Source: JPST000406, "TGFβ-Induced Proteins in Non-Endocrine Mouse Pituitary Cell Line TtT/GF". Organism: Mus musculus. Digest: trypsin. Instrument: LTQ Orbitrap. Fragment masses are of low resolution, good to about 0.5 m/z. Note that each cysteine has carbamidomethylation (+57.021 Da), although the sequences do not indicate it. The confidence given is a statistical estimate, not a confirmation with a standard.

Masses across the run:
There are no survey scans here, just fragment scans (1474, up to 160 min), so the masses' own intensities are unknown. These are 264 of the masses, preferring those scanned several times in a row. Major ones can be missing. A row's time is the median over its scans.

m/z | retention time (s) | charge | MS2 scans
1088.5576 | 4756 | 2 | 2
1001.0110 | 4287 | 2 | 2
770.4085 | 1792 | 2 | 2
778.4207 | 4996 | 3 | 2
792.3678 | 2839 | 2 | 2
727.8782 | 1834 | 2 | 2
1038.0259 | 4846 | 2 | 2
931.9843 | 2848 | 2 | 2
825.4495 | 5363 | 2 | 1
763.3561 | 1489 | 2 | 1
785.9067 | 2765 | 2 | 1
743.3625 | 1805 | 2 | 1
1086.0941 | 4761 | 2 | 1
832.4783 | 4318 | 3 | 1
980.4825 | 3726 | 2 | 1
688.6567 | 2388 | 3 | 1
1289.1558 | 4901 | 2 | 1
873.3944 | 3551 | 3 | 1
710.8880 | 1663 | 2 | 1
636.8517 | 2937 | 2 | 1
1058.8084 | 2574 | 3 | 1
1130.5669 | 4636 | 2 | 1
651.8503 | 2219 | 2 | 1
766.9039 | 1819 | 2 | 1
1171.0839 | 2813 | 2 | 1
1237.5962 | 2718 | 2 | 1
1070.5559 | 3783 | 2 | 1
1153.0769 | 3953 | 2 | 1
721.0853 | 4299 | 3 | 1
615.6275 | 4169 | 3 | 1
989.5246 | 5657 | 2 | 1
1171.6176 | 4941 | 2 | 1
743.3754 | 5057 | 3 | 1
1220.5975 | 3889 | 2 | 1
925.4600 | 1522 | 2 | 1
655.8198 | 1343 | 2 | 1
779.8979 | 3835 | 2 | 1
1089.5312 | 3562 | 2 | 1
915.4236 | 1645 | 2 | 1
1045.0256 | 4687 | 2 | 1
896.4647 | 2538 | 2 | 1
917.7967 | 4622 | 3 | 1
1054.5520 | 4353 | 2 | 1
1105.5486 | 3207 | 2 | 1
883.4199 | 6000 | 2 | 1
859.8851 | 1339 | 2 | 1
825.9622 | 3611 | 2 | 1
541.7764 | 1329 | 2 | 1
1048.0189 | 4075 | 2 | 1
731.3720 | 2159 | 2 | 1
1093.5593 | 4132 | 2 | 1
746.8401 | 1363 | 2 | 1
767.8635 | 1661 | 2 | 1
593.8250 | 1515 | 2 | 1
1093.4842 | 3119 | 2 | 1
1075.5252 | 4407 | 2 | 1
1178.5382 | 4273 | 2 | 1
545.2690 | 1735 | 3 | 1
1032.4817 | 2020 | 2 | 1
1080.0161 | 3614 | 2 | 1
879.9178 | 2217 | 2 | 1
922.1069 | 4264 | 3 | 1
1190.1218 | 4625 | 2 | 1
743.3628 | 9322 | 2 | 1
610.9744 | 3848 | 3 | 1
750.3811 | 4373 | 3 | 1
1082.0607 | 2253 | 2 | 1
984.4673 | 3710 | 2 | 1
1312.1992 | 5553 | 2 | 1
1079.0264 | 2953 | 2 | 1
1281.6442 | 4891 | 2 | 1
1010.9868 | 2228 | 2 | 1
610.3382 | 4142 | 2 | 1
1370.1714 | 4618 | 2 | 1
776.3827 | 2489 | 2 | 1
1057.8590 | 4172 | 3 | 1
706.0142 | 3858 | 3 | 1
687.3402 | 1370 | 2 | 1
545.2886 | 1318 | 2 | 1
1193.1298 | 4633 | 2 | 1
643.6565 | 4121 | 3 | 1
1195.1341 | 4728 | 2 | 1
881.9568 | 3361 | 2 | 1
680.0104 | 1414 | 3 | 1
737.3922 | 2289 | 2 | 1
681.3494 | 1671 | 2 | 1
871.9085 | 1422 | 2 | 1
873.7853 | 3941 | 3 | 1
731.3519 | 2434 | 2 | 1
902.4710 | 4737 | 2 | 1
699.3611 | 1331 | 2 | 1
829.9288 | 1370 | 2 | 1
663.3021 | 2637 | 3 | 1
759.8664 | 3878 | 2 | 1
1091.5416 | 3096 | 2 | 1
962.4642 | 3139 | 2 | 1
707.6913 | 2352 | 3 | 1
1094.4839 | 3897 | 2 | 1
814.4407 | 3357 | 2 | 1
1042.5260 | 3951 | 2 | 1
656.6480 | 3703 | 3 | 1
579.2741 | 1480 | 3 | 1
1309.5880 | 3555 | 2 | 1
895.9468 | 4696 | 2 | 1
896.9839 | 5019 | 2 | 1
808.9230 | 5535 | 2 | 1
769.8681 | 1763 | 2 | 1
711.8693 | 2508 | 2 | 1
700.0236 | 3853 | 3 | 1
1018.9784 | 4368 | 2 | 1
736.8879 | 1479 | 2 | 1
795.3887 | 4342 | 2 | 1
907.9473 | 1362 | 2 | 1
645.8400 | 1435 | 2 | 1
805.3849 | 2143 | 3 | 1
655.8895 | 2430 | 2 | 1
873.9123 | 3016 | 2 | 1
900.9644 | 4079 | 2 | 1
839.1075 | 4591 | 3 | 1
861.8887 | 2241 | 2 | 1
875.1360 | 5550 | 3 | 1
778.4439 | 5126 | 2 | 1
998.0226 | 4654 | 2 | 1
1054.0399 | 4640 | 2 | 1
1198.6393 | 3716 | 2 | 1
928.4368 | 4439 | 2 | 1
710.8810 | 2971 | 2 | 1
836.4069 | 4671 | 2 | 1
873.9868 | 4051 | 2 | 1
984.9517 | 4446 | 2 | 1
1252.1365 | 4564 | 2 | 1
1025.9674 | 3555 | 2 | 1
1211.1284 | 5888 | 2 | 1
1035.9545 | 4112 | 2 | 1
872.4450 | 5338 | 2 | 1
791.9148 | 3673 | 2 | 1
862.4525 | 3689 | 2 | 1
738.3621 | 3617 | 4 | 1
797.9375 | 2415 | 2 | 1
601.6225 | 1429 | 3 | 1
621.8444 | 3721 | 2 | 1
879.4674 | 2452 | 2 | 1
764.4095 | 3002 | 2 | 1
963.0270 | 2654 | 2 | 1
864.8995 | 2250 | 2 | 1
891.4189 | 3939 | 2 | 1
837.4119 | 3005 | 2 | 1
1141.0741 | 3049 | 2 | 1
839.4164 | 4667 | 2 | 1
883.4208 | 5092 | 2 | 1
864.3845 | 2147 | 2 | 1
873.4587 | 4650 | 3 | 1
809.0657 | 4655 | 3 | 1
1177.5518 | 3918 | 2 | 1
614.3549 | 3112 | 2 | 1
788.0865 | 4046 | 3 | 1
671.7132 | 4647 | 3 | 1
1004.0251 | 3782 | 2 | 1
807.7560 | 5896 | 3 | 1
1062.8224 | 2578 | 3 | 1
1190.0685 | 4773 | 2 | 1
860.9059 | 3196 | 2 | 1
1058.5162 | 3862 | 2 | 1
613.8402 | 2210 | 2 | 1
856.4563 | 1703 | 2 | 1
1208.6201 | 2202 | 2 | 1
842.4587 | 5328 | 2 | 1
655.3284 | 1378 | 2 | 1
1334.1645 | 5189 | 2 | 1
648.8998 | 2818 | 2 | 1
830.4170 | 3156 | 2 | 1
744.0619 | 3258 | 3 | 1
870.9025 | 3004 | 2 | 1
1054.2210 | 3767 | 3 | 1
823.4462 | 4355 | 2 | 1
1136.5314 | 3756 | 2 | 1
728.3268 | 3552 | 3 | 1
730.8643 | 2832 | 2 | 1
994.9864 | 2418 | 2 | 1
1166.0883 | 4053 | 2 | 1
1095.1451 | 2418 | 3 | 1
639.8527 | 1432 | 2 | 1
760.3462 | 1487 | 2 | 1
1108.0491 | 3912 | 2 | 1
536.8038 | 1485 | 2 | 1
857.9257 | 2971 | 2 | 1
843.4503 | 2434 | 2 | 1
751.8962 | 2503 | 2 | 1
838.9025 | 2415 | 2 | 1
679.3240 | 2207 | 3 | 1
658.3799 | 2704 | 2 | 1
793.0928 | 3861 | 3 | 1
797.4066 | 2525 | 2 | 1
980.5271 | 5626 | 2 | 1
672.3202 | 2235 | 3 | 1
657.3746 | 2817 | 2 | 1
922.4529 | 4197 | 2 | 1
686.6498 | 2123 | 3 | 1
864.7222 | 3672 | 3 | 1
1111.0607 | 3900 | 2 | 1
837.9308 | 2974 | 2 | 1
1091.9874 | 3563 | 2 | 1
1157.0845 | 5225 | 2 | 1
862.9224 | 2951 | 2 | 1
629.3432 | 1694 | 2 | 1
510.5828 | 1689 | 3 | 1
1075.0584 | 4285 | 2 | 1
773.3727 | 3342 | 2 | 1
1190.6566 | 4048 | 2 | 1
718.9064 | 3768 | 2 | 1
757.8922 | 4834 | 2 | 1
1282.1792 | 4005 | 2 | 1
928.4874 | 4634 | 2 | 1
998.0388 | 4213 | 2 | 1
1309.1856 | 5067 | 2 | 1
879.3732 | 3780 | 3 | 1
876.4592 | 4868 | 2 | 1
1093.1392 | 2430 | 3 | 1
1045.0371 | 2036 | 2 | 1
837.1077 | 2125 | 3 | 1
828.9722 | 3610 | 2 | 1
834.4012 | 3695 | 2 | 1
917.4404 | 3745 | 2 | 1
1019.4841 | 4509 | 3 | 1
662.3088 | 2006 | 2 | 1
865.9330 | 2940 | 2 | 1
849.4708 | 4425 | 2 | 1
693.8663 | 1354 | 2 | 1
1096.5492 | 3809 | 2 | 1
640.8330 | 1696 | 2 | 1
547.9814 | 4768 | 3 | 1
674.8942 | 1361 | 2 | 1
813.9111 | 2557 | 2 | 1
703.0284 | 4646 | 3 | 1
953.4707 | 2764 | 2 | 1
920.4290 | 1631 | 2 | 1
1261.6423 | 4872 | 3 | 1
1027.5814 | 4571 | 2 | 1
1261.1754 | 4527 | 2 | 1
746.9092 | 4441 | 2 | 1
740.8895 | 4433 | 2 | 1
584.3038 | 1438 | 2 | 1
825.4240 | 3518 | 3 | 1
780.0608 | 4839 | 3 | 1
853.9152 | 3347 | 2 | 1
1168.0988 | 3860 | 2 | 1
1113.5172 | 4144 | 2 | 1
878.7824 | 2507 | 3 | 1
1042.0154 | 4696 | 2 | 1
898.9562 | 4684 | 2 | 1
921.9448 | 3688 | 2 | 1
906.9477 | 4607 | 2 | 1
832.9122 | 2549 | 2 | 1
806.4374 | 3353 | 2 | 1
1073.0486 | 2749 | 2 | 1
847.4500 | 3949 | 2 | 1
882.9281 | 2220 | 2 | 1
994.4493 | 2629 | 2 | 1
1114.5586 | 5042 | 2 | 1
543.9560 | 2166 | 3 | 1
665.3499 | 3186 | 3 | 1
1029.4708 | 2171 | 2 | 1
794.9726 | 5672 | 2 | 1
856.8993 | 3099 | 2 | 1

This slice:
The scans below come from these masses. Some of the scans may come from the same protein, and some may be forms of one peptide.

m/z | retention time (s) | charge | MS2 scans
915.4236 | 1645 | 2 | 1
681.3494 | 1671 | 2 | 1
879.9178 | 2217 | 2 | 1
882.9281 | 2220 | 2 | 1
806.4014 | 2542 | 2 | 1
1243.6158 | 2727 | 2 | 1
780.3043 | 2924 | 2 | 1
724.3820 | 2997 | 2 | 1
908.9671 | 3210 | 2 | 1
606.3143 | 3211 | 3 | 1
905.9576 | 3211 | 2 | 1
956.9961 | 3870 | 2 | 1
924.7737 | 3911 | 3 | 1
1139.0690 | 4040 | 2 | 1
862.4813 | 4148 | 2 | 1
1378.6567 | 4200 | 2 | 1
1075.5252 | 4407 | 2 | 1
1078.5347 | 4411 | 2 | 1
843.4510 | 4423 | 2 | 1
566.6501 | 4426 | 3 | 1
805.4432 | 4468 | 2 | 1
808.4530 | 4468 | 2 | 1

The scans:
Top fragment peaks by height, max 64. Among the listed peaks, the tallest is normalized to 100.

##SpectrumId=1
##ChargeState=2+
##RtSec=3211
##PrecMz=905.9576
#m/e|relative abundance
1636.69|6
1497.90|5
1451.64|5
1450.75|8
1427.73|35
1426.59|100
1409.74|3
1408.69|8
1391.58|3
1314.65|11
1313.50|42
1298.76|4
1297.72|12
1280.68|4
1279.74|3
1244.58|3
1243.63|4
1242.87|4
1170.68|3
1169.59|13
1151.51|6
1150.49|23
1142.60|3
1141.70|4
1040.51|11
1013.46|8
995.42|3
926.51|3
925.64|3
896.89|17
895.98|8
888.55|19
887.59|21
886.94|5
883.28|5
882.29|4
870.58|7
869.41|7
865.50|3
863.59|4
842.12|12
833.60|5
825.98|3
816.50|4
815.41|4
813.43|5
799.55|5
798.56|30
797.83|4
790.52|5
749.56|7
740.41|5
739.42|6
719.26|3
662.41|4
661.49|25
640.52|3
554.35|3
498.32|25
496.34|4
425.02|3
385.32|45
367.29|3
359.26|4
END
Peak labels: {"y11 or b14": 1426.59, "y3": 385.32, "b13": 1313.50, "y6": 798.56, "y4": 498.32, "y5": 661.49, "b12": 1150.49, "precursor-H2O^2": 896.89, "y9": 1169.59, "y10": 1297.72, "y15^2": 842.12, "y8": 1040.51, "b13 isotope": 1314.65, "b14-H2O or y11-H2O": 1408.69, "b11": 1013.46, "y16^2": 870.58, "y12^2": 749.56, "b16": 1636.69, "y6 isotope": 799.55, "y14^2": 813.43, "y12": 1497.90, "b10-NH3": 883.28, "b10-H2O": 882.29, "y10-NH3": 1280.68, "y10 isotope": 1298.76, "b7-H2O": 496.34, "y5 isotope": 662.41, "b11-H2O": 995.42, "y10-H2O": 1279.74, "y9 isotope": 1170.68}
Best candidate: AGGGAAEQEELHYIPIR - near certain, 99%
Source protein: Serine/threonine-protein kinase Nek9 (Nek9, Q8K1R7)

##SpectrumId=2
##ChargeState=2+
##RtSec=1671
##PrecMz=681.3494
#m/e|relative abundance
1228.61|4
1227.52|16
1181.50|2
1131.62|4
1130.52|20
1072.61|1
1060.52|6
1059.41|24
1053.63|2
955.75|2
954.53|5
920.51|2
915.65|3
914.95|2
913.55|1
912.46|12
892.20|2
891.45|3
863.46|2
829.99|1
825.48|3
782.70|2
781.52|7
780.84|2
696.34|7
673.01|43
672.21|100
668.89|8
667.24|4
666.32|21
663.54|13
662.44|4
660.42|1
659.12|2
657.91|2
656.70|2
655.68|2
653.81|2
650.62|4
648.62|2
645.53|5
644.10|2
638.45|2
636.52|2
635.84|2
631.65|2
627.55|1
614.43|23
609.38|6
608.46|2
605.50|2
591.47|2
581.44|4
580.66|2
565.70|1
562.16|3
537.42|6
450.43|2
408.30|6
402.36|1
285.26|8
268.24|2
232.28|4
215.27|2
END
Peak labels: {"precursor-H2O^2": 672.21, "y8": 1059.41, "y10^2": 614.43, "y5": 666.32, "y9": 1130.52, "y10": 1227.52, "y7": 912.46, "b3-H2O": 285.26, "b6": 696.34, "y6": 781.52, "y8 isotope": 1060.52, "y4": 537.42, "y3": 408.30, "b8": 954.53, "y9 isotope": 1131.62, "y5 isotope": 667.24, "b5": 581.44, "y10 isotope": 1228.61, "b2": 232.28, "b7": 825.48, "b9": 1053.63, "b10": 1181.50, "b2-NH3": 215.27, "y6 isotope": 782.70, "y7 isotope": 913.55}
Best candidate: K(+6)PAFMDEEVQR(+6) - near certain, 99%
Source protein: Small ribosomal subunit protein mS22 (Mrps22, Q9CXW2)

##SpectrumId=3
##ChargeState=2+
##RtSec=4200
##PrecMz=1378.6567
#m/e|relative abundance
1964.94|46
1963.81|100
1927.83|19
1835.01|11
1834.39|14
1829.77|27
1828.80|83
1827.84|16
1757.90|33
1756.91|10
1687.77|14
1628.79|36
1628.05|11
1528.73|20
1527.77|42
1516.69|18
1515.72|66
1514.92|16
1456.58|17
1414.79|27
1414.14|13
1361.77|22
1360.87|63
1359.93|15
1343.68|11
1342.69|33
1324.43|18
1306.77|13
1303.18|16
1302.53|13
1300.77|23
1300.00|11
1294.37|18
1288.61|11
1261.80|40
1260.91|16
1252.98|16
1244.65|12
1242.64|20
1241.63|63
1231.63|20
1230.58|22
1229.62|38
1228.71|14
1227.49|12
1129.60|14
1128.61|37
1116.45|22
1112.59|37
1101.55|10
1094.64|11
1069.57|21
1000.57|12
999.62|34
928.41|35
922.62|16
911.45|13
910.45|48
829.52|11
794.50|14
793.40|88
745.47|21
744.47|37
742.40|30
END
Peak labels: {"b17": 1963.81, "y7": 793.40, "y16": 1828.80, "y13": 1515.72, "b11": 1241.63, "b8-H2O": 910.45, "b17 isotope": 1964.94, "b14": 1527.77, "y22^2": 1261.80, "y10": 1229.62, "b10": 1128.61, "y14": 1628.79, "b8": 928.41, "b9": 999.62, "b12": 1342.69, "y15": 1757.90, "b6": 742.40, "y12": 1414.79, "y16 isotope": 1829.77, "y11": 1300.77, "y10 isotope": 1230.58, "y9": 1069.57, "b14 isotope": 1528.73, "b11 isotope": 1242.64, "y17": 1927.83, "y13 isotope": 1516.69, "b13": 1456.58, "y8": 922.62, "b15": 1687.77, "b10 isotope": 1129.60, "y7 isotope": 794.50, "b9 isotope": 1000.57, "b7": 829.52, "b16": 1835.01, "b12 isotope": 1343.68}
Best candidate: AYHEQLSVAEITNACFEPANQMVK(+6) - near certain, 99%
Source protein: Tubulin alpha-1A chain (Tuba1a, P68369) (or a close relative)

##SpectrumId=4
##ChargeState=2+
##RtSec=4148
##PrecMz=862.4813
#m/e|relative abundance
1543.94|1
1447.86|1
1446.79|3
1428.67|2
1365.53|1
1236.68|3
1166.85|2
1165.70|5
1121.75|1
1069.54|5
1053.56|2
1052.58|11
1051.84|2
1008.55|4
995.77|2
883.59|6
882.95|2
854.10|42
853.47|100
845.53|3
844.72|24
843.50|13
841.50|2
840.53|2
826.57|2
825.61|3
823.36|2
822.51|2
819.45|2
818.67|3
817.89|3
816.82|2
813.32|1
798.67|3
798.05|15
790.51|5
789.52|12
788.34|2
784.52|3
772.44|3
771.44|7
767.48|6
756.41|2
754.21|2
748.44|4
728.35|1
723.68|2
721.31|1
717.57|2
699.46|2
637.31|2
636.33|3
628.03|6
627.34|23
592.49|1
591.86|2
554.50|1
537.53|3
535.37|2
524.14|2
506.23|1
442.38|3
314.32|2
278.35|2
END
Peak labels: {"precursor-H2O^2": 853.47, "a6 or y11^2": 627.34, "y14^2": 798.05, "y9-NH3": 1052.58, "y6-NH3": 767.48, "y7": 883.59, "y9": 1069.54, "y10-NH3": 1165.70, "y13^2": 748.44, "b13": 1446.79, "y6": 784.52, "y11-NH3": 1236.68, "y5-NH3": 636.33, "y7^2": 442.38, "y10^2": 591.86, "b5-H2O": 524.14, "b8": 841.50, "y9^2": 535.37, "y10-NH3 isotope": 1166.85, "b13 isotope": 1447.86}
Best candidate: EVLEALGEVMVNR(+6)PR(+6) - near certain, 99%
Source protein: ATP-binding cassette sub-family F member 1 (Abcf1, Q6P542)

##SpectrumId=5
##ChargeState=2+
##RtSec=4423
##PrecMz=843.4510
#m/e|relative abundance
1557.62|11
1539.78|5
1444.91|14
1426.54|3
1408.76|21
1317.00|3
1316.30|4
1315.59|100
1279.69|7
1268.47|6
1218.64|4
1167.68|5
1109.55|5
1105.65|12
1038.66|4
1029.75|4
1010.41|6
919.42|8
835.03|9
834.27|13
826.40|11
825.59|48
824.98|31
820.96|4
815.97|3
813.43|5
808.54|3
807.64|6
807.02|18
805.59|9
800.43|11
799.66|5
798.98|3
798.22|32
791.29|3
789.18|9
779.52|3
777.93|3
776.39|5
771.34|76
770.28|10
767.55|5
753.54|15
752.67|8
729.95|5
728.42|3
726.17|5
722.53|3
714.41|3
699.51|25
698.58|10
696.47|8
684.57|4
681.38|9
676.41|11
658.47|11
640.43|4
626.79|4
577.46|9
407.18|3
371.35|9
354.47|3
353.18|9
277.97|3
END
Peak labels: {"y11": 1315.59, "b12": 1408.76, "y12": 1444.91, "y9": 1105.65, "y6": 676.41, "y6-H2O or y11^2": 658.47, "y13": 1557.62, "b3": 371.35, "y7": 805.59, "y5": 577.46, "b3-H2O": 353.18, "y8": 919.42, "b11": 1279.69, "b6": 767.55, "b9": 1109.55, "y10": 1218.64, "y3": 407.18, "y13^2": 779.52, "b3-NH3": 354.47}
Best candidate: KLEPIWNEVGLEMK - near certain, 99%
Source protein: Protein disulfide-isomerase TMX3 (Tmx3, Q8BXZ1)

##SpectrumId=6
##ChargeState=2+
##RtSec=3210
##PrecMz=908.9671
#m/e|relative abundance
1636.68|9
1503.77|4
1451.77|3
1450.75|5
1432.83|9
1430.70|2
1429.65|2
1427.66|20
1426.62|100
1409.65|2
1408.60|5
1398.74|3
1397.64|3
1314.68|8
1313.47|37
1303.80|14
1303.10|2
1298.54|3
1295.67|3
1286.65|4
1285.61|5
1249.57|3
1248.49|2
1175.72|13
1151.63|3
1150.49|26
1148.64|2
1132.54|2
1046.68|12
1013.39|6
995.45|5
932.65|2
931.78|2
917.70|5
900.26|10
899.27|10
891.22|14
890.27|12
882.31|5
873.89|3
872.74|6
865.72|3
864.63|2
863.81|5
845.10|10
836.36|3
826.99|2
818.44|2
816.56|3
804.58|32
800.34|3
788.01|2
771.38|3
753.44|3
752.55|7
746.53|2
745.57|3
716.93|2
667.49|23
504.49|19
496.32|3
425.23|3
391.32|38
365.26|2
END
Against scan 1, the neutral mass is about 6.02 Da heavier. Shared peaks include scan 1's b11, b12, b13 and b16. Moved by the same mass: scan 1's y3 to 391.32, y4 to 504.49, y5 to 667.49, y6 to 804.58, y8 to 1046.68.
Peak labels: {"b14": 1426.62, "y3": 391.32, "b13": 1313.47, "y6": 804.58, "b12": 1150.49, "y5": 667.49, "b14 isotope": 1427.66, "y4": 504.49, "y10": 1303.80, "y9": 1175.72, "y8": 1046.68, "y15^2": 845.10, "b16": 1636.68, "y11": 1432.83, "y12^2": 752.55, "b11": 1013.39, "y7": 917.70, "b14-H2O": 1408.60, "b11-H2O": 995.45, "b10-H2O": 882.31, "y12": 1503.77, "y14^2": 816.56, "b12 isotope": 1151.63, "b9": 771.38, "b13-H2O": 1295.67, "a14": 1398.74, "b7-H2O": 496.32, "y13^2": 788.01, "y11^2": 716.93, "b12-H2O": 1132.54}
Best candidate: AGGGAAEQEELHYIPIR(+6) - near certain, 99%
Source protein: Serine/threonine-protein kinase Nek9 (Nek9, Q8K1R7)

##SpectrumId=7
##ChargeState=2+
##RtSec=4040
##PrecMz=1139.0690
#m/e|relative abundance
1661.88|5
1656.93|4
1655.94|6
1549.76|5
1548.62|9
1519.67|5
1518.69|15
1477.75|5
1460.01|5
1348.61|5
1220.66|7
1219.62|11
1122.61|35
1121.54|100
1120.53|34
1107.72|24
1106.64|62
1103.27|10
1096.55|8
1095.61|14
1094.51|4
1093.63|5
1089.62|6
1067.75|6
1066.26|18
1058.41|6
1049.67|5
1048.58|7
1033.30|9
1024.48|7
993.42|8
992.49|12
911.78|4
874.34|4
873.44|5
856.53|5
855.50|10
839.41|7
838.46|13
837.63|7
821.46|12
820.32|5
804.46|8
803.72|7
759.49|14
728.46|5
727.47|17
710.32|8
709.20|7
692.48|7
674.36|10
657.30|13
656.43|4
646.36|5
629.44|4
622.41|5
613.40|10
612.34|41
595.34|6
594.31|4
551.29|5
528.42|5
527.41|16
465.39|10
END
Peak labels: {"y9": 1106.64, "y9 isotope": 1107.72, "b18^2": 1066.26, "b13": 1518.69, "y6": 759.49, "y8-NH3": 992.49, "y10": 1219.62, "y13": 1548.62, "y17^2": 1033.30, "y8-NH3 isotope": 993.42, "y10 isotope": 1220.66, "y9-NH3": 1089.62, "b9": 1058.41, "b14": 1655.94, "y12": 1477.75, "b13 isotope": 1519.67, "y5": 622.41, "y4": 551.29, "y14": 1661.88, "y11": 1348.61, "y13 isotope": 1549.76, "b14 isotope": 1656.93}
Best candidate: LVNECLAEELPHIHAFEQK - near certain, 99%
Source protein: BolA-like protein 2 (Bola2, Q8BGS2)

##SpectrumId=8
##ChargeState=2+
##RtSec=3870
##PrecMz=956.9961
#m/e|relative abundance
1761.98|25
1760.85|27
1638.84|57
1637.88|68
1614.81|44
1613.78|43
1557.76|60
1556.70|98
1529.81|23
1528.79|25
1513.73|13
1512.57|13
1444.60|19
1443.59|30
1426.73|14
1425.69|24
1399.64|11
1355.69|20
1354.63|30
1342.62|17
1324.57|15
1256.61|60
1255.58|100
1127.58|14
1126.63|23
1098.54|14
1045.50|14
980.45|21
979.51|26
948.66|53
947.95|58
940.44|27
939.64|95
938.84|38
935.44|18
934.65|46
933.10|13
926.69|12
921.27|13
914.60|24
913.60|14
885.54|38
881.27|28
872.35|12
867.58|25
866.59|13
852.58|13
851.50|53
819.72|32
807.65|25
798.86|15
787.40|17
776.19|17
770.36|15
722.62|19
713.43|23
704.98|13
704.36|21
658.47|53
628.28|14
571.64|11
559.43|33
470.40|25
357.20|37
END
Peak labels: {"b10": 1255.58, "b13": 1556.70, "y14": 1637.88, "b10 isotope": 1256.61, "b13 isotope": 1557.76, "precursor-H2O^2": 947.95, "y14 isotope": 1638.84, "b7": 851.50, "y6": 658.47, "y8": 934.65, "b14 isotope": 1614.81, "b14": 1613.78, "y3": 357.20, "b5": 559.43, "y14^2": 819.72, "b12": 1443.59, "y11": 1354.63, "b15": 1760.85, "b8": 979.51, "b15 isotope": 1761.98, "a13": 1528.79, "y4": 470.40, "b14^2": 807.65, "b12-H2O": 1425.69, "b9": 1126.63, "b6-H2O": 704.36, "y11 isotope": 1355.69, "b6 or b12^2": 722.62, "b12 isotope": 1444.60, "b11": 1342.62, "y7": 787.40, "b11-H2O": 1324.57, "y9-NH3": 1045.50, "a9": 1098.54, "b10^2": 628.28, "b9 isotope": 1127.58, "b7 isotope": 852.58}
Best candidate: IR(+6)PGEYEQFESTIGFK(+6) - near certain, 99%
Source protein: Band 4.1-like protein 1 (Epb41l1, Q9Z2H5)

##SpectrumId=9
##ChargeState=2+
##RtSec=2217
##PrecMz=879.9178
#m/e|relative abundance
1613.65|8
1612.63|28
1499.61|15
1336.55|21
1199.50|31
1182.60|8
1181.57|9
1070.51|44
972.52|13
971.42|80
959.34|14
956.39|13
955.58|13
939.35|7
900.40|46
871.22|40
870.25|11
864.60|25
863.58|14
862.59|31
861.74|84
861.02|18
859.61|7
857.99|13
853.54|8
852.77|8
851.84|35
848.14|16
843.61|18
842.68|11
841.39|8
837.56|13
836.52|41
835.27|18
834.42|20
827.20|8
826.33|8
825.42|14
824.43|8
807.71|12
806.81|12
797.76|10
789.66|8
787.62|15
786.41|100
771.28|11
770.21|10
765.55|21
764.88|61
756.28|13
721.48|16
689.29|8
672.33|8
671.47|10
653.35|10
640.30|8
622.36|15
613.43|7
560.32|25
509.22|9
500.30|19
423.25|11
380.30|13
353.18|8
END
Peak labels: {"y6": 786.41, "y8": 971.42, "y13^2": 764.88, "y7": 900.40, "y9": 1070.51, "precursor-H2O^2": 871.22, "y10 or b11": 1199.50, "b14": 1612.63, "y4": 560.32, "b12": 1336.55, "y12^2": 721.48, "b13": 1499.61, "y8 isotope": 972.52, "b14^2": 806.81, "y3": 423.25, "b7-NH3": 771.28, "b7-H2O": 770.21, "y10-H2O or b11-H2O": 1181.57, "b14 isotope": 1613.65, "b8-H2O": 841.39}
Best candidate: TESNQEVANPEHYIK - near certain, 99%
Source protein: Eukaryotic translation initiation factor 4E (Eif4e, P63073)

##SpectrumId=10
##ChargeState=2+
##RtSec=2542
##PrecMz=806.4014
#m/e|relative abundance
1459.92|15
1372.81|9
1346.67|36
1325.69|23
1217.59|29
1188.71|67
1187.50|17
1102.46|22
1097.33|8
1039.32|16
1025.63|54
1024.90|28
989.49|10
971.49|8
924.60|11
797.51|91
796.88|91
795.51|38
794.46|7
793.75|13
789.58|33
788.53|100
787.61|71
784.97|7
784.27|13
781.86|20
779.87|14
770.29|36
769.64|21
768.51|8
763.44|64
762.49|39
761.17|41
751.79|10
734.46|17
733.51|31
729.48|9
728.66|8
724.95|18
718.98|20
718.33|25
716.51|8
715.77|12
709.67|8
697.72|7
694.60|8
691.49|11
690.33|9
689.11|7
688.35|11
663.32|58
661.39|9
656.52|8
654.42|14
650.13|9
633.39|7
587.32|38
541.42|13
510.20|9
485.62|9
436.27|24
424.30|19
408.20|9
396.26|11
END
Peak labels: {"precursor-H2O^2": 797.51, "y10": 1188.71, "y11^2": 663.32, "y9": 1025.63, "y7": 795.51, "b5": 587.32, "b12": 1346.67, "b11": 1217.59, "y11": 1325.69, "b10": 1102.46, "b4": 424.30, "y8": 924.60, "a4": 396.26, "b6": 688.35, "b9": 989.49, "y4": 510.20, "b9-H2O": 971.49, "y6": 694.60}
Best candidate: SAQHYTETALDEIK(+6) - near certain, 99%
Source protein: SRSF protein kinase 2 (Srpk2, O54781)

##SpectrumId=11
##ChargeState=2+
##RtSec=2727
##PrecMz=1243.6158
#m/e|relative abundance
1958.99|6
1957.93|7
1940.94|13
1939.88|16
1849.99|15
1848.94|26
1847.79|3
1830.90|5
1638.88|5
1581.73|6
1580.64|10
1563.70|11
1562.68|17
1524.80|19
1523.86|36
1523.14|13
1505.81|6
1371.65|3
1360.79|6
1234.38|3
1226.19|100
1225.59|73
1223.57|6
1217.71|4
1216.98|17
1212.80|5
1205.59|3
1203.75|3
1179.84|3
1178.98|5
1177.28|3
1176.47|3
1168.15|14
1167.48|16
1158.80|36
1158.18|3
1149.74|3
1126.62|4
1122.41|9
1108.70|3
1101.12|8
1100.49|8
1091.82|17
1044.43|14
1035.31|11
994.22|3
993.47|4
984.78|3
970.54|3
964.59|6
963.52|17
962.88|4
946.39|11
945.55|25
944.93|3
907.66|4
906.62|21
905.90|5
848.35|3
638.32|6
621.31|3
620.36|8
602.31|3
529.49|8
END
Peak labels: {"b20-H2O^2": 1158.80, "y12": 1523.86, "y15": 1848.94, "b9-H2O": 945.55, "y7": 906.62, "y12 isotope": 1524.80, "b9": 963.52, "b14-H2O": 1562.68, "b17-H2O": 1939.88, "b20^2": 1167.48, "y15 isotope": 1849.99, "y17^2 or b18^2": 1044.43, "b14": 1580.64, "y9 or y19^2": 1122.41, "b6-H2O": 620.36, "y4": 529.49, "b17": 1957.93, "y11": 1360.79, "y12-H2O": 1505.81, "b17 isotope": 1958.99, "b6": 638.32, "b9 isotope": 964.59, "b14 isotope": 1581.73, "y10": 1223.57, "y15-H2O": 1830.90, "y13": 1638.88, "y7 isotope": 907.66, "y16^2": 993.47, "b10": 1126.62, "b8": 848.35, "y10-H2O": 1205.59, "b10-H2O": 1108.70}
Best candidate: ENGVTHPIDYHTTDYVDEIK(+6)K(+6) - near certain, 99%
Source protein: Synaptic vesicle membrane protein VAT-1 homolog (Vat1, Q62465)

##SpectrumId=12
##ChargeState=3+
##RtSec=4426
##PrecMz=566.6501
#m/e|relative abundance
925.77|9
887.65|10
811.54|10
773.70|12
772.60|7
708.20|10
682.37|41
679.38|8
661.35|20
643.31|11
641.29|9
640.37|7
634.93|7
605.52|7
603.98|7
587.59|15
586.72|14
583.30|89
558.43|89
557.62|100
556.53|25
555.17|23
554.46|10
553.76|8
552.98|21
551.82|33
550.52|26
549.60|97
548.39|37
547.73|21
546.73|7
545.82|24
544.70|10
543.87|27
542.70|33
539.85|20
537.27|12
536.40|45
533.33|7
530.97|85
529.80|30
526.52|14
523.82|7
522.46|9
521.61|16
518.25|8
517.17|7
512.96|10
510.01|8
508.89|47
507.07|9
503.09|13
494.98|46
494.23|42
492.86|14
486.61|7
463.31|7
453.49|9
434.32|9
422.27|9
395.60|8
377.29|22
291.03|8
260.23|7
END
Peak labels: {"y5": 583.30, "b8^2": 508.89, "y6": 682.37, "y9^2": 556.53, "b3": 377.29, "y11^2": 661.35, "b10^2": 586.72, "b11^2": 643.31, "b12^2": 708.20, "b7": 887.65, "y7": 811.54, "y8^2": 463.31, "y10-H2O^2": 603.98}
Best candidate: K(+6)LEPIWNEVGLEMK(+6) - near certain, 99%
Source protein: Protein disulfide-isomerase TMX3 (Tmx3, Q8BXZ1)

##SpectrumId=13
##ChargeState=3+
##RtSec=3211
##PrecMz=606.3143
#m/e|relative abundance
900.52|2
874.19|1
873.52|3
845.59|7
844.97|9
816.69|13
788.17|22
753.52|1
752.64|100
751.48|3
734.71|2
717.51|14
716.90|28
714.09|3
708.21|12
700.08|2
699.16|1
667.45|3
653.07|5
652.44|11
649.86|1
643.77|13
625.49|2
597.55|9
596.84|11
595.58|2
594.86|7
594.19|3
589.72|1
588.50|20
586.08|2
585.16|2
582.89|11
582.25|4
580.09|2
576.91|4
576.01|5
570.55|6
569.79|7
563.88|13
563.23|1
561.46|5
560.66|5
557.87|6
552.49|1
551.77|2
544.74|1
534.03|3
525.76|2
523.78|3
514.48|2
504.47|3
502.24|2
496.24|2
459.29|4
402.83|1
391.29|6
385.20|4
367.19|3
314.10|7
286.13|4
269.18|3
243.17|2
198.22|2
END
The same neutral mass as scan 6, in a different charge state and at about the same time. The peaks in common include scan 6's y3, y4, y5, y11^2, y12^2, y13^2, y14^2 and y15^2.
Peak labels: {"y12^2": 752.64, "y11^2": 716.90, "y13^2": 788.17, "y9^2": 588.50, "y14^2": 816.69, "y15^3": 563.88, "y10-H2O^2 or y10-NH3^2": 643.77, "y11-H2O^2 or y11-NH3^2": 708.21, "y16^3": 582.89, "y10^2": 652.44, "y15^2": 844.97, "b5": 314.10, "y3": 391.29, "b12^2": 576.01, "y7^2": 459.29, "b6": 385.20, "b6-H2O": 367.19, "y16^2": 873.52, "y4": 504.47, "y8^2": 523.78, "b14^2": 714.09, "y5": 667.45}
Best candidate: AGGGAAEQEELHYIPIR(+6) - near certain, 99%
Source protein: Serine/threonine-protein kinase Nek9 (Nek9, Q8K1R7)

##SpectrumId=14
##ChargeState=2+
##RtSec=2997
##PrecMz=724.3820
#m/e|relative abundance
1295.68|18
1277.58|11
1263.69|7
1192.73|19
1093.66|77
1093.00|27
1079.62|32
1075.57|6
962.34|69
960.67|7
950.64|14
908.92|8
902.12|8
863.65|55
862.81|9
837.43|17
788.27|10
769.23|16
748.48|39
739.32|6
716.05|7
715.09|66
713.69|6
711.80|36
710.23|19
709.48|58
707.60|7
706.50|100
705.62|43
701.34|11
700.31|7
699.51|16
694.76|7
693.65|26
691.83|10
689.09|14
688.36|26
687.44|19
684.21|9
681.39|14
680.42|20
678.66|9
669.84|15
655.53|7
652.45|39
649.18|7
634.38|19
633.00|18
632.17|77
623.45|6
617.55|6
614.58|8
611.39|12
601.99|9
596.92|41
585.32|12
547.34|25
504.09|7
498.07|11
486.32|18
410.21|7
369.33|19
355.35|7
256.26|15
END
Peak labels: {"y9": 1093.66, "precursor-H2O^2": 715.09, "y7": 863.65, "y10^2": 596.92, "y6": 748.48, "b10": 1079.62, "y9^2": 547.34, "y3": 369.33, "y10": 1192.73, "b12": 1295.68, "b5": 486.32, "b8": 837.43, "b3": 256.26, "b9": 950.64, "y12^2": 689.09, "b6": 585.32, "y5": 611.39, "b4": 355.35, "y11": 1263.69, "y9-H2O": 1075.57, "y11-H2O^2": 623.45}
Best candidate: ALAVMVDHLESEK(+6) - near certain, 99%
Source protein: Cytoskeleton-associated protein 5 (Ckap5, A2AGT5)

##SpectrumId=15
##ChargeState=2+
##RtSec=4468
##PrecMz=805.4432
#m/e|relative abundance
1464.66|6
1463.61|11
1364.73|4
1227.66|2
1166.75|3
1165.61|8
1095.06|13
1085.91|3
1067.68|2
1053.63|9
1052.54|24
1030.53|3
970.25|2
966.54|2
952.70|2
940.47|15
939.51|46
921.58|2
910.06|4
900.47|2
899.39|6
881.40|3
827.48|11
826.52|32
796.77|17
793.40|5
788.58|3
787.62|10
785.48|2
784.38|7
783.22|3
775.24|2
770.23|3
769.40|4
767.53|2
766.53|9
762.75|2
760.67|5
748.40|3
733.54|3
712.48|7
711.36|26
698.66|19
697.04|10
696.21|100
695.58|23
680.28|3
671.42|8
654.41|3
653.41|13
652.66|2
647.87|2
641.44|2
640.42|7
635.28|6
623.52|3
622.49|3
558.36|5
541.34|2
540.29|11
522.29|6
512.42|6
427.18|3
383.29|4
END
Peak labels: {"y8": 939.51, "y7": 826.52, "y6": 711.36, "y9": 1052.54, "y12^2": 698.66, "y8 isotope": 940.47, "b6-H2O": 653.41, "b5-H2O": 540.29, "b13": 1463.61, "y7 isotope": 827.48, "y9 isotope": 1053.63, "b7-H2O": 766.53, "b6": 671.42, "y10": 1165.61, "y6 isotope": 712.48, "y5": 640.42, "b7": 784.38, "b8": 899.39, "y4": 512.42, "b13 isotope": 1464.66, "b5": 558.36, "b12": 1364.73, "y3": 383.29, "b4-H2O": 427.18, "b6-H2O isotope": 654.41, "b8-H2O": 881.40, "y10 isotope": 1166.75, "y5 isotope": 641.44, "b5-H2O isotope": 541.34, "b7-H2O isotope": 767.53, "b8 isotope": 900.47, "b7 isotope": 785.48, "y11^2": 647.87, "y8-H2O": 921.58, "b11": 1227.66}
Best candidate: TLTELILDAQEHVK - near certain, 99%
Source protein: Nucleolar transcription factor 1 (Ubtf, P25976)

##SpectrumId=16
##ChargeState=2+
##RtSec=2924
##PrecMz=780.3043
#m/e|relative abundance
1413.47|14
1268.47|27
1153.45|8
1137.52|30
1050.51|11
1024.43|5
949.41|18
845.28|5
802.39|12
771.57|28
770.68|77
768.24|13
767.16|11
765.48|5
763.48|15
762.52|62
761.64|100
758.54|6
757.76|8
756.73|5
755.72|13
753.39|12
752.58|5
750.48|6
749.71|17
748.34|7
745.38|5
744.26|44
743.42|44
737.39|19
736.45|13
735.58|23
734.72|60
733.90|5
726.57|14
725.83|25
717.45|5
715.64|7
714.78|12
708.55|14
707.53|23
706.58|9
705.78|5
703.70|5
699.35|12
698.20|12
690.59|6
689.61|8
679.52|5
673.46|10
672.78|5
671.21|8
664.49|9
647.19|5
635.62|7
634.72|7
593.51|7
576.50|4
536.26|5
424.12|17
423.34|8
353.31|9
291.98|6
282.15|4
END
Peak labels: {"y9": 1137.52, "y10": 1268.47, "b11^2": 707.53, "y7": 949.41, "b11": 1413.47, "y11^2": 714.78, "y6": 802.39, "y8": 1050.51, "y5": 673.46, "b9": 1153.45, "b3": 423.34, "y10^2": 634.72, "b2": 291.98, "y4": 536.26, "b8": 1024.43, "y11-H2O^2": 705.78}
Best candidate: MCMSTFEHEMEK - near certain, 99%
Source protein: E3 ubiquitin-protein ligase makorin-2 (Mkrn2, Q9ERV1)

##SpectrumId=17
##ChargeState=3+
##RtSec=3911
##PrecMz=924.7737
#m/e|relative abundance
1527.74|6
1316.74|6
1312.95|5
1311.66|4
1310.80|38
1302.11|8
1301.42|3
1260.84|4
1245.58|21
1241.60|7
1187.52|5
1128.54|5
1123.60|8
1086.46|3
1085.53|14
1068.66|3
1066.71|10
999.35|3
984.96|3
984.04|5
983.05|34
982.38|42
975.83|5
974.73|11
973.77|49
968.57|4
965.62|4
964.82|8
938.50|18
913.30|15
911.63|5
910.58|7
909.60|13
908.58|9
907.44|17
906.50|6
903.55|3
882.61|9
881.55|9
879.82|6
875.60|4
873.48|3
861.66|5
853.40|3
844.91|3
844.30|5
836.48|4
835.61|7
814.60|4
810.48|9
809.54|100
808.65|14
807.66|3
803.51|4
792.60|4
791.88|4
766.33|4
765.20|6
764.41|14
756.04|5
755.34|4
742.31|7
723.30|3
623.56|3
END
Relative to scan 3, the neutral mass is about 16.00 Da heavier. The peaks in common include scan 3's b6, b10, b11 and b14. Moved by the same mass: scan 3's y7 to 809.54, y8 to 938.50, y9 to 1085.53, y10 to 1245.58, y11 to 1316.74.
Peak labels: {"y7": 809.54, "b17^2": 982.38, "b23^2": 1310.80, "y10": 1245.58, "y8": 938.50, "y9": 1085.53, "b14^2": 764.41, "b19^2": 1066.71, "y7 isotope": 810.48, "b20^2": 1123.60, "b11": 1241.60, "b6": 742.31, "b14": 1527.74, "y11": 1316.74, "b10": 1128.54, "b21^2": 1187.52, "y9 isotope": 1086.46}
Best candidate: AYHEQLSVAEITNACFEPANQM(ox)VK(+6) - near certain, 99%
Source protein: Tubulin alpha-1A chain (Tuba1a, P68369) (or a close relative)

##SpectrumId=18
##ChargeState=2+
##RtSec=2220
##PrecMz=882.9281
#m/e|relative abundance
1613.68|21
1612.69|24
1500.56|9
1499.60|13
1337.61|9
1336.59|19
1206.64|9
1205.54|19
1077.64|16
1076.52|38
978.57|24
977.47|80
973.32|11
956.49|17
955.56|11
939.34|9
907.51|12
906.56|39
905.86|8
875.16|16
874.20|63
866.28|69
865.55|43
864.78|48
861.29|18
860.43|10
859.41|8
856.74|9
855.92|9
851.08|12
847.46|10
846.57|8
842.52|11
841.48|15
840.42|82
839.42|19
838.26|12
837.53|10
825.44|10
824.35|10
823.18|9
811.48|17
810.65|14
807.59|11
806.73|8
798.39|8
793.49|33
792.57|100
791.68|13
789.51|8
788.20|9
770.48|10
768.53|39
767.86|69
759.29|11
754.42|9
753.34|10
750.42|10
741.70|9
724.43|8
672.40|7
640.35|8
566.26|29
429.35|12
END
Compared with scan 9, this peptide measures about 6.02 Da heavier. The peaks in common include scan 9's b12, b13 and b14. Shifted by that mass: that scan's y3 to 429.35, y4 to 566.26, y6 to 792.57, y7 to 906.56, y8 to 977.47.
Peak labels: {"y6": 792.57, "y8": 977.47, "y13^2": 767.86, "precursor-H2O^2": 874.20, "y7": 906.56, "y9": 1076.52, "y6 isotope": 793.49, "y4": 566.26, "b14": 1612.69, "y8 isotope": 978.57, "b14 isotope": 1613.68, "y10": 1205.54, "b12": 1336.59, "y9 isotope": 1077.64, "b13": 1499.60, "y7 isotope": 907.51, "y3": 429.35, "b9": 973.32, "b13^2": 750.42, "b7": 788.20, "b12 isotope": 1337.61, "b13 isotope": 1500.56, "y10 isotope": 1206.64, "y12^2": 724.43, "b8": 859.41, "b6-NH3": 672.40}
Best candidate: TESNQEVANPEHYIK(+6) - near certain, 99%
Source protein: Eukaryotic translation initiation factor 4E (Eif4e, P63073)

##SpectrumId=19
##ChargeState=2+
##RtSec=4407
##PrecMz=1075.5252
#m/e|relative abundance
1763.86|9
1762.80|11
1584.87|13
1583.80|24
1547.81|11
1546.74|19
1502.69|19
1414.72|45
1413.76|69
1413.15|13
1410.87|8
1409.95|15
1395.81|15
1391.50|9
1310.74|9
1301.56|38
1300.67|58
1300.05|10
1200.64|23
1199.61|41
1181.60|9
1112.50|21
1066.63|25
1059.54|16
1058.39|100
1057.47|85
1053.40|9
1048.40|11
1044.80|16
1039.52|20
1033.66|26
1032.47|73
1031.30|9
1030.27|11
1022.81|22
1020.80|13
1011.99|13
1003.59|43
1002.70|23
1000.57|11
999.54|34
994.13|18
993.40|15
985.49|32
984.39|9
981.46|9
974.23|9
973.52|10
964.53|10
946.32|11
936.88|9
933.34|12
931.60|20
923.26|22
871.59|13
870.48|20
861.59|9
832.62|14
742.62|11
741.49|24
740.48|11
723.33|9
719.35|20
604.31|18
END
Peak labels: {"y12": 1413.76, "y11": 1300.67, "y12 isotope": 1414.72, "y10": 1199.61, "y11 isotope": 1301.56, "y8": 999.54, "precursor-H2O^2": 1066.63, "y14": 1583.80, "y6": 741.49, "y10 isotope": 1200.64, "y16^2": 923.26, "y9": 1112.50, "y7": 870.48, "b7-H2O": 719.35, "b14": 1546.74, "y5": 604.31, "y7 isotope": 871.59, "y14 isotope": 1584.87, "y6 isotope": 742.62, "y8 isotope": 1000.57, "b14 isotope": 1547.81, "b16": 1762.80, "y17^2": 973.52, "y10-H2O": 1181.60, "y8-H2O": 981.46, "b16 isotope": 1763.86}
Best candidate: FGTCTGILTSLEEHSEQLK - near certain, 99%
Source protein: D-glutamate cyclase, mitochondrial (Dglucy, Q8BH86)

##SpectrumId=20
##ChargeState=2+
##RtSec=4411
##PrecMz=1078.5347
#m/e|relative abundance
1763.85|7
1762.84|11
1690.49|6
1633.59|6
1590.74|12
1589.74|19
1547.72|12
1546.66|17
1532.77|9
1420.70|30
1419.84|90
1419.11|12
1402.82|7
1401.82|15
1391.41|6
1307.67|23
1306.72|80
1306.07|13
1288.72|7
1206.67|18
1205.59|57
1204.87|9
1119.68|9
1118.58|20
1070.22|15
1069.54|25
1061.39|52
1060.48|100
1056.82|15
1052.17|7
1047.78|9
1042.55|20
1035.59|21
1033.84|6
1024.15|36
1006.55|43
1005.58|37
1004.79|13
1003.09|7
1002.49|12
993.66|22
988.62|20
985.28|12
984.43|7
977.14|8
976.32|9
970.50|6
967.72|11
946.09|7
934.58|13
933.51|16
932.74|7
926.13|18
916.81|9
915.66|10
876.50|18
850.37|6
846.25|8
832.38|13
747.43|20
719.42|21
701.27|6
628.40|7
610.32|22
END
Against scan 19, the neutral mass is about 6.02 Da heavier. The peaks in common include scan 19's b14 and b16. Shifted by that mass: scan 19's y5 to 610.32, y6 to 747.43, y7 to 876.50, y8 to 1005.58, y9 to 1118.58.
Peak labels: {"y12": 1419.84, "y11": 1306.72, "y10": 1205.59, "y8": 1005.58, "y12 isotope": 1420.70, "precursor-H2O^2": 1069.54, "y11 isotope": 1307.67, "y5": 610.32, "b7-H2O": 719.42, "y9": 1118.58, "y6": 747.43, "y14": 1589.74, "y7": 876.50, "y16^2": 926.13, "y10 isotope": 1206.67, "b14": 1546.66, "b9-H2O": 933.51, "y12-H2O": 1401.82, "b8-H2O": 832.38, "y14 isotope": 1590.74, "b14 isotope": 1547.72, "b18^2": 1002.49, "b16": 1762.84, "y13": 1532.77, "y9 isotope": 1119.68, "y15^2": 846.25, "b16 isotope": 1763.85, "y11-H2O": 1288.72, "b17^2": 946.09, "b8": 850.37, "b15": 1633.59}
Best candidate: FGTCTGILTSLEEHSEQLK(+6) - near certain, 99%
Source protein: D-glutamate cyclase, mitochondrial (Dglucy, Q8BH86)

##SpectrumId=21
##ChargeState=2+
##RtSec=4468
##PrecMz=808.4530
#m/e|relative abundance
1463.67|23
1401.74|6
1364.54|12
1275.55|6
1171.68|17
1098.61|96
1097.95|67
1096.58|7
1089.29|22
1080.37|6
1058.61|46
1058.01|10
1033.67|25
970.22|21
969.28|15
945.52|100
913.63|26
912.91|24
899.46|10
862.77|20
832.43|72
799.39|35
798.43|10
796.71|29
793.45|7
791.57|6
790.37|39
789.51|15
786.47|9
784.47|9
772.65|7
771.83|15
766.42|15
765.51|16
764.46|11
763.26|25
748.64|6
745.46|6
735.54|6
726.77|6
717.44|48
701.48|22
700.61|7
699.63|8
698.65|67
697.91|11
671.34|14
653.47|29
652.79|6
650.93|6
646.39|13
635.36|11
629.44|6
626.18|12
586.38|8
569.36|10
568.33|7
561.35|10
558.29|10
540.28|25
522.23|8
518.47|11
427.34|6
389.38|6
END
Against scan 15, the neutral mass is about 6.02 Da heavier. The peaks in common include scan 15's b5, b6, b7, b8 and b13. Shifted by that mass: that scan's y3 to 389.38, y5 to 646.39, y6 to 717.44, y7 to 832.43, y8 to 945.52.
Peak labels: {"y8": 945.52, "b10": 1098.61, "y7": 832.43, "y6": 717.44, "y9": 1058.61, "precursor-H2O^2": 799.39, "b6-H2O": 653.47, "b5-H2O": 540.28, "b13": 1463.67, "y12^2": 701.48, "y10": 1171.68, "b6": 671.34, "y5": 646.39, "b8": 899.46, "b5": 558.29, "b7": 784.47, "y10^2": 586.38, "b4-H2O": 427.34, "y12": 1401.74, "y11^2": 650.93, "y3": 389.38, "y5-NH3": 629.44}
Best candidate: TLTELILDAQEHVK(+6) - near certain, 99%
Source protein: Nucleolar transcription factor 1 (Ubtf, P25976)

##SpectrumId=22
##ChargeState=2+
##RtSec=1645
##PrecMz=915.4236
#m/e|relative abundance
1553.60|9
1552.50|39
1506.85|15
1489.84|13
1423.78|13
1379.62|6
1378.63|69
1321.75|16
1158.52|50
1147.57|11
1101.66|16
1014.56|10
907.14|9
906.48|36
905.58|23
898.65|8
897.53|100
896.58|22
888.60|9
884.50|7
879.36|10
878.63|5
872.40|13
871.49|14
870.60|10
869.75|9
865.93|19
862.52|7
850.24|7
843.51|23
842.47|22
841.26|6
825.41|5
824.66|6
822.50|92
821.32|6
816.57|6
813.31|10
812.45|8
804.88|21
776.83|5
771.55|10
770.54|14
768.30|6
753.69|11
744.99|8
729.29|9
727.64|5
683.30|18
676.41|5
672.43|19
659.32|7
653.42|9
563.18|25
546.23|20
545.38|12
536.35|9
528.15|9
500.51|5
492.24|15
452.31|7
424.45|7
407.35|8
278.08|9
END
Peak labels: {"y14^2": 822.50, "y12": 1378.63, "y10": 1158.52, "b14": 1552.50, "precursor-H2O^2": 906.48, "y7-NH3": 896.58, "b6": 672.43, "y15^2": 865.93, "y5": 683.30, "y9": 1101.66, "y11": 1321.75, "y13": 1506.85, "b5-NH3": 492.24, "b13": 1423.78, "y13-NH3": 1489.84, "b11": 1147.57, "y8": 1014.56, "y2": 278.08, "y4": 536.35, "b7": 729.29, "b14 isotope": 1553.60, "y13-H2O^2": 744.99, "y3": 407.35, "y6": 812.45, "a4": 424.45, "b4": 452.31, "b8": 816.57, "y12 isotope": 1379.62}
Best candidate: VSHQGYGSTTEFEEPR(+6) - near certain, 99%
Source protein: Alpha-2-macroglobulin receptor-associated protein (Lrpap1, P55302)

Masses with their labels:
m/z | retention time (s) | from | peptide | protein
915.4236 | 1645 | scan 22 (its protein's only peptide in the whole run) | VSHQGYGSTTEFEEPR(+6) | Lrpap1 (rests on one peptide)
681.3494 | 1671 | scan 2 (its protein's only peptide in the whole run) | K(+6)PAFMDEEVQR(+6) | Mrps22 (rests on one peptide)
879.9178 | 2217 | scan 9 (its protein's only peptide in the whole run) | TESNQEVANPEHYIK | Eif4e (rests on one peptide)
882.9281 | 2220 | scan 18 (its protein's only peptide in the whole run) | TESNQEVANPEHYIK(+6) | Eif4e (rests on one peptide)
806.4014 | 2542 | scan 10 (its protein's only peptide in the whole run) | SAQHYTETALDEIK(+6) | Srpk2 (rests on one peptide)
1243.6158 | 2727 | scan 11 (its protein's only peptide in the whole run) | ENGVTHPIDYHTTDYVDEIK(+6)K(+6) | Vat1 (rests on one peptide)
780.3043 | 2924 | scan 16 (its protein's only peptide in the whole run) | MCMSTFEHEMEK | Mkrn2 (rests on one peptide)
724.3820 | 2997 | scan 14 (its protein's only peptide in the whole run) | ALAVMVDHLESEK(+6) | Ckap5 (rests on one peptide)
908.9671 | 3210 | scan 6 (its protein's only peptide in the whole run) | AGGGAAEQEELHYIPIR(+6) | Nek9 (rests on one peptide)
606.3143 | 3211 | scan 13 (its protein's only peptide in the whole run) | AGGGAAEQEELHYIPIR(+6) | Nek9 (rests on one peptide)
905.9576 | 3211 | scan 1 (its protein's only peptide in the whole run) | AGGGAAEQEELHYIPIR | Nek9 (rests on one peptide)
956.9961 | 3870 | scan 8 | IR(+6)PGEYEQFESTIGFK(+6) | Epb41l1
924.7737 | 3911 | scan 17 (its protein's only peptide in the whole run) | AYHEQLSVAEITNACFEPANQM(ox)VK(+6) | Tuba1a (or a close relative) (rests on one peptide)
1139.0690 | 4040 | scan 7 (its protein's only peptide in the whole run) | LVNECLAEELPHIHAFEQK | Bola2 (rests on one peptide)
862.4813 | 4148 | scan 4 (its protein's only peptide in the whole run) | EVLEALGEVMVNR(+6)PR(+6) | Abcf1 (rests on one peptide)
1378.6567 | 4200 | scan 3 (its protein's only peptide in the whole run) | AYHEQLSVAEITNACFEPANQMVK(+6) | Tuba1a (or a close relative) (rests on one peptide)
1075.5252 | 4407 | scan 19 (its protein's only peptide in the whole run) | FGTCTGILTSLEEHSEQLK | Dglucy (rests on one peptide)
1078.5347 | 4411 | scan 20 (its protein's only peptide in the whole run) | FGTCTGILTSLEEHSEQLK(+6) | Dglucy (rests on one peptide)
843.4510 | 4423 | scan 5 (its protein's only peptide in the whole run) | KLEPIWNEVGLEMK | Tmx3 (rests on one peptide)
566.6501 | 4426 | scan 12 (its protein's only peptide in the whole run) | K(+6)LEPIWNEVGLEMK(+6) | Tmx3 (rests on one peptide)
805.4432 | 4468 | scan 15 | TLTELILDAQEHVK | Ubtf
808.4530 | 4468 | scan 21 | TLTELILDAQEHVK(+6) | Ubtf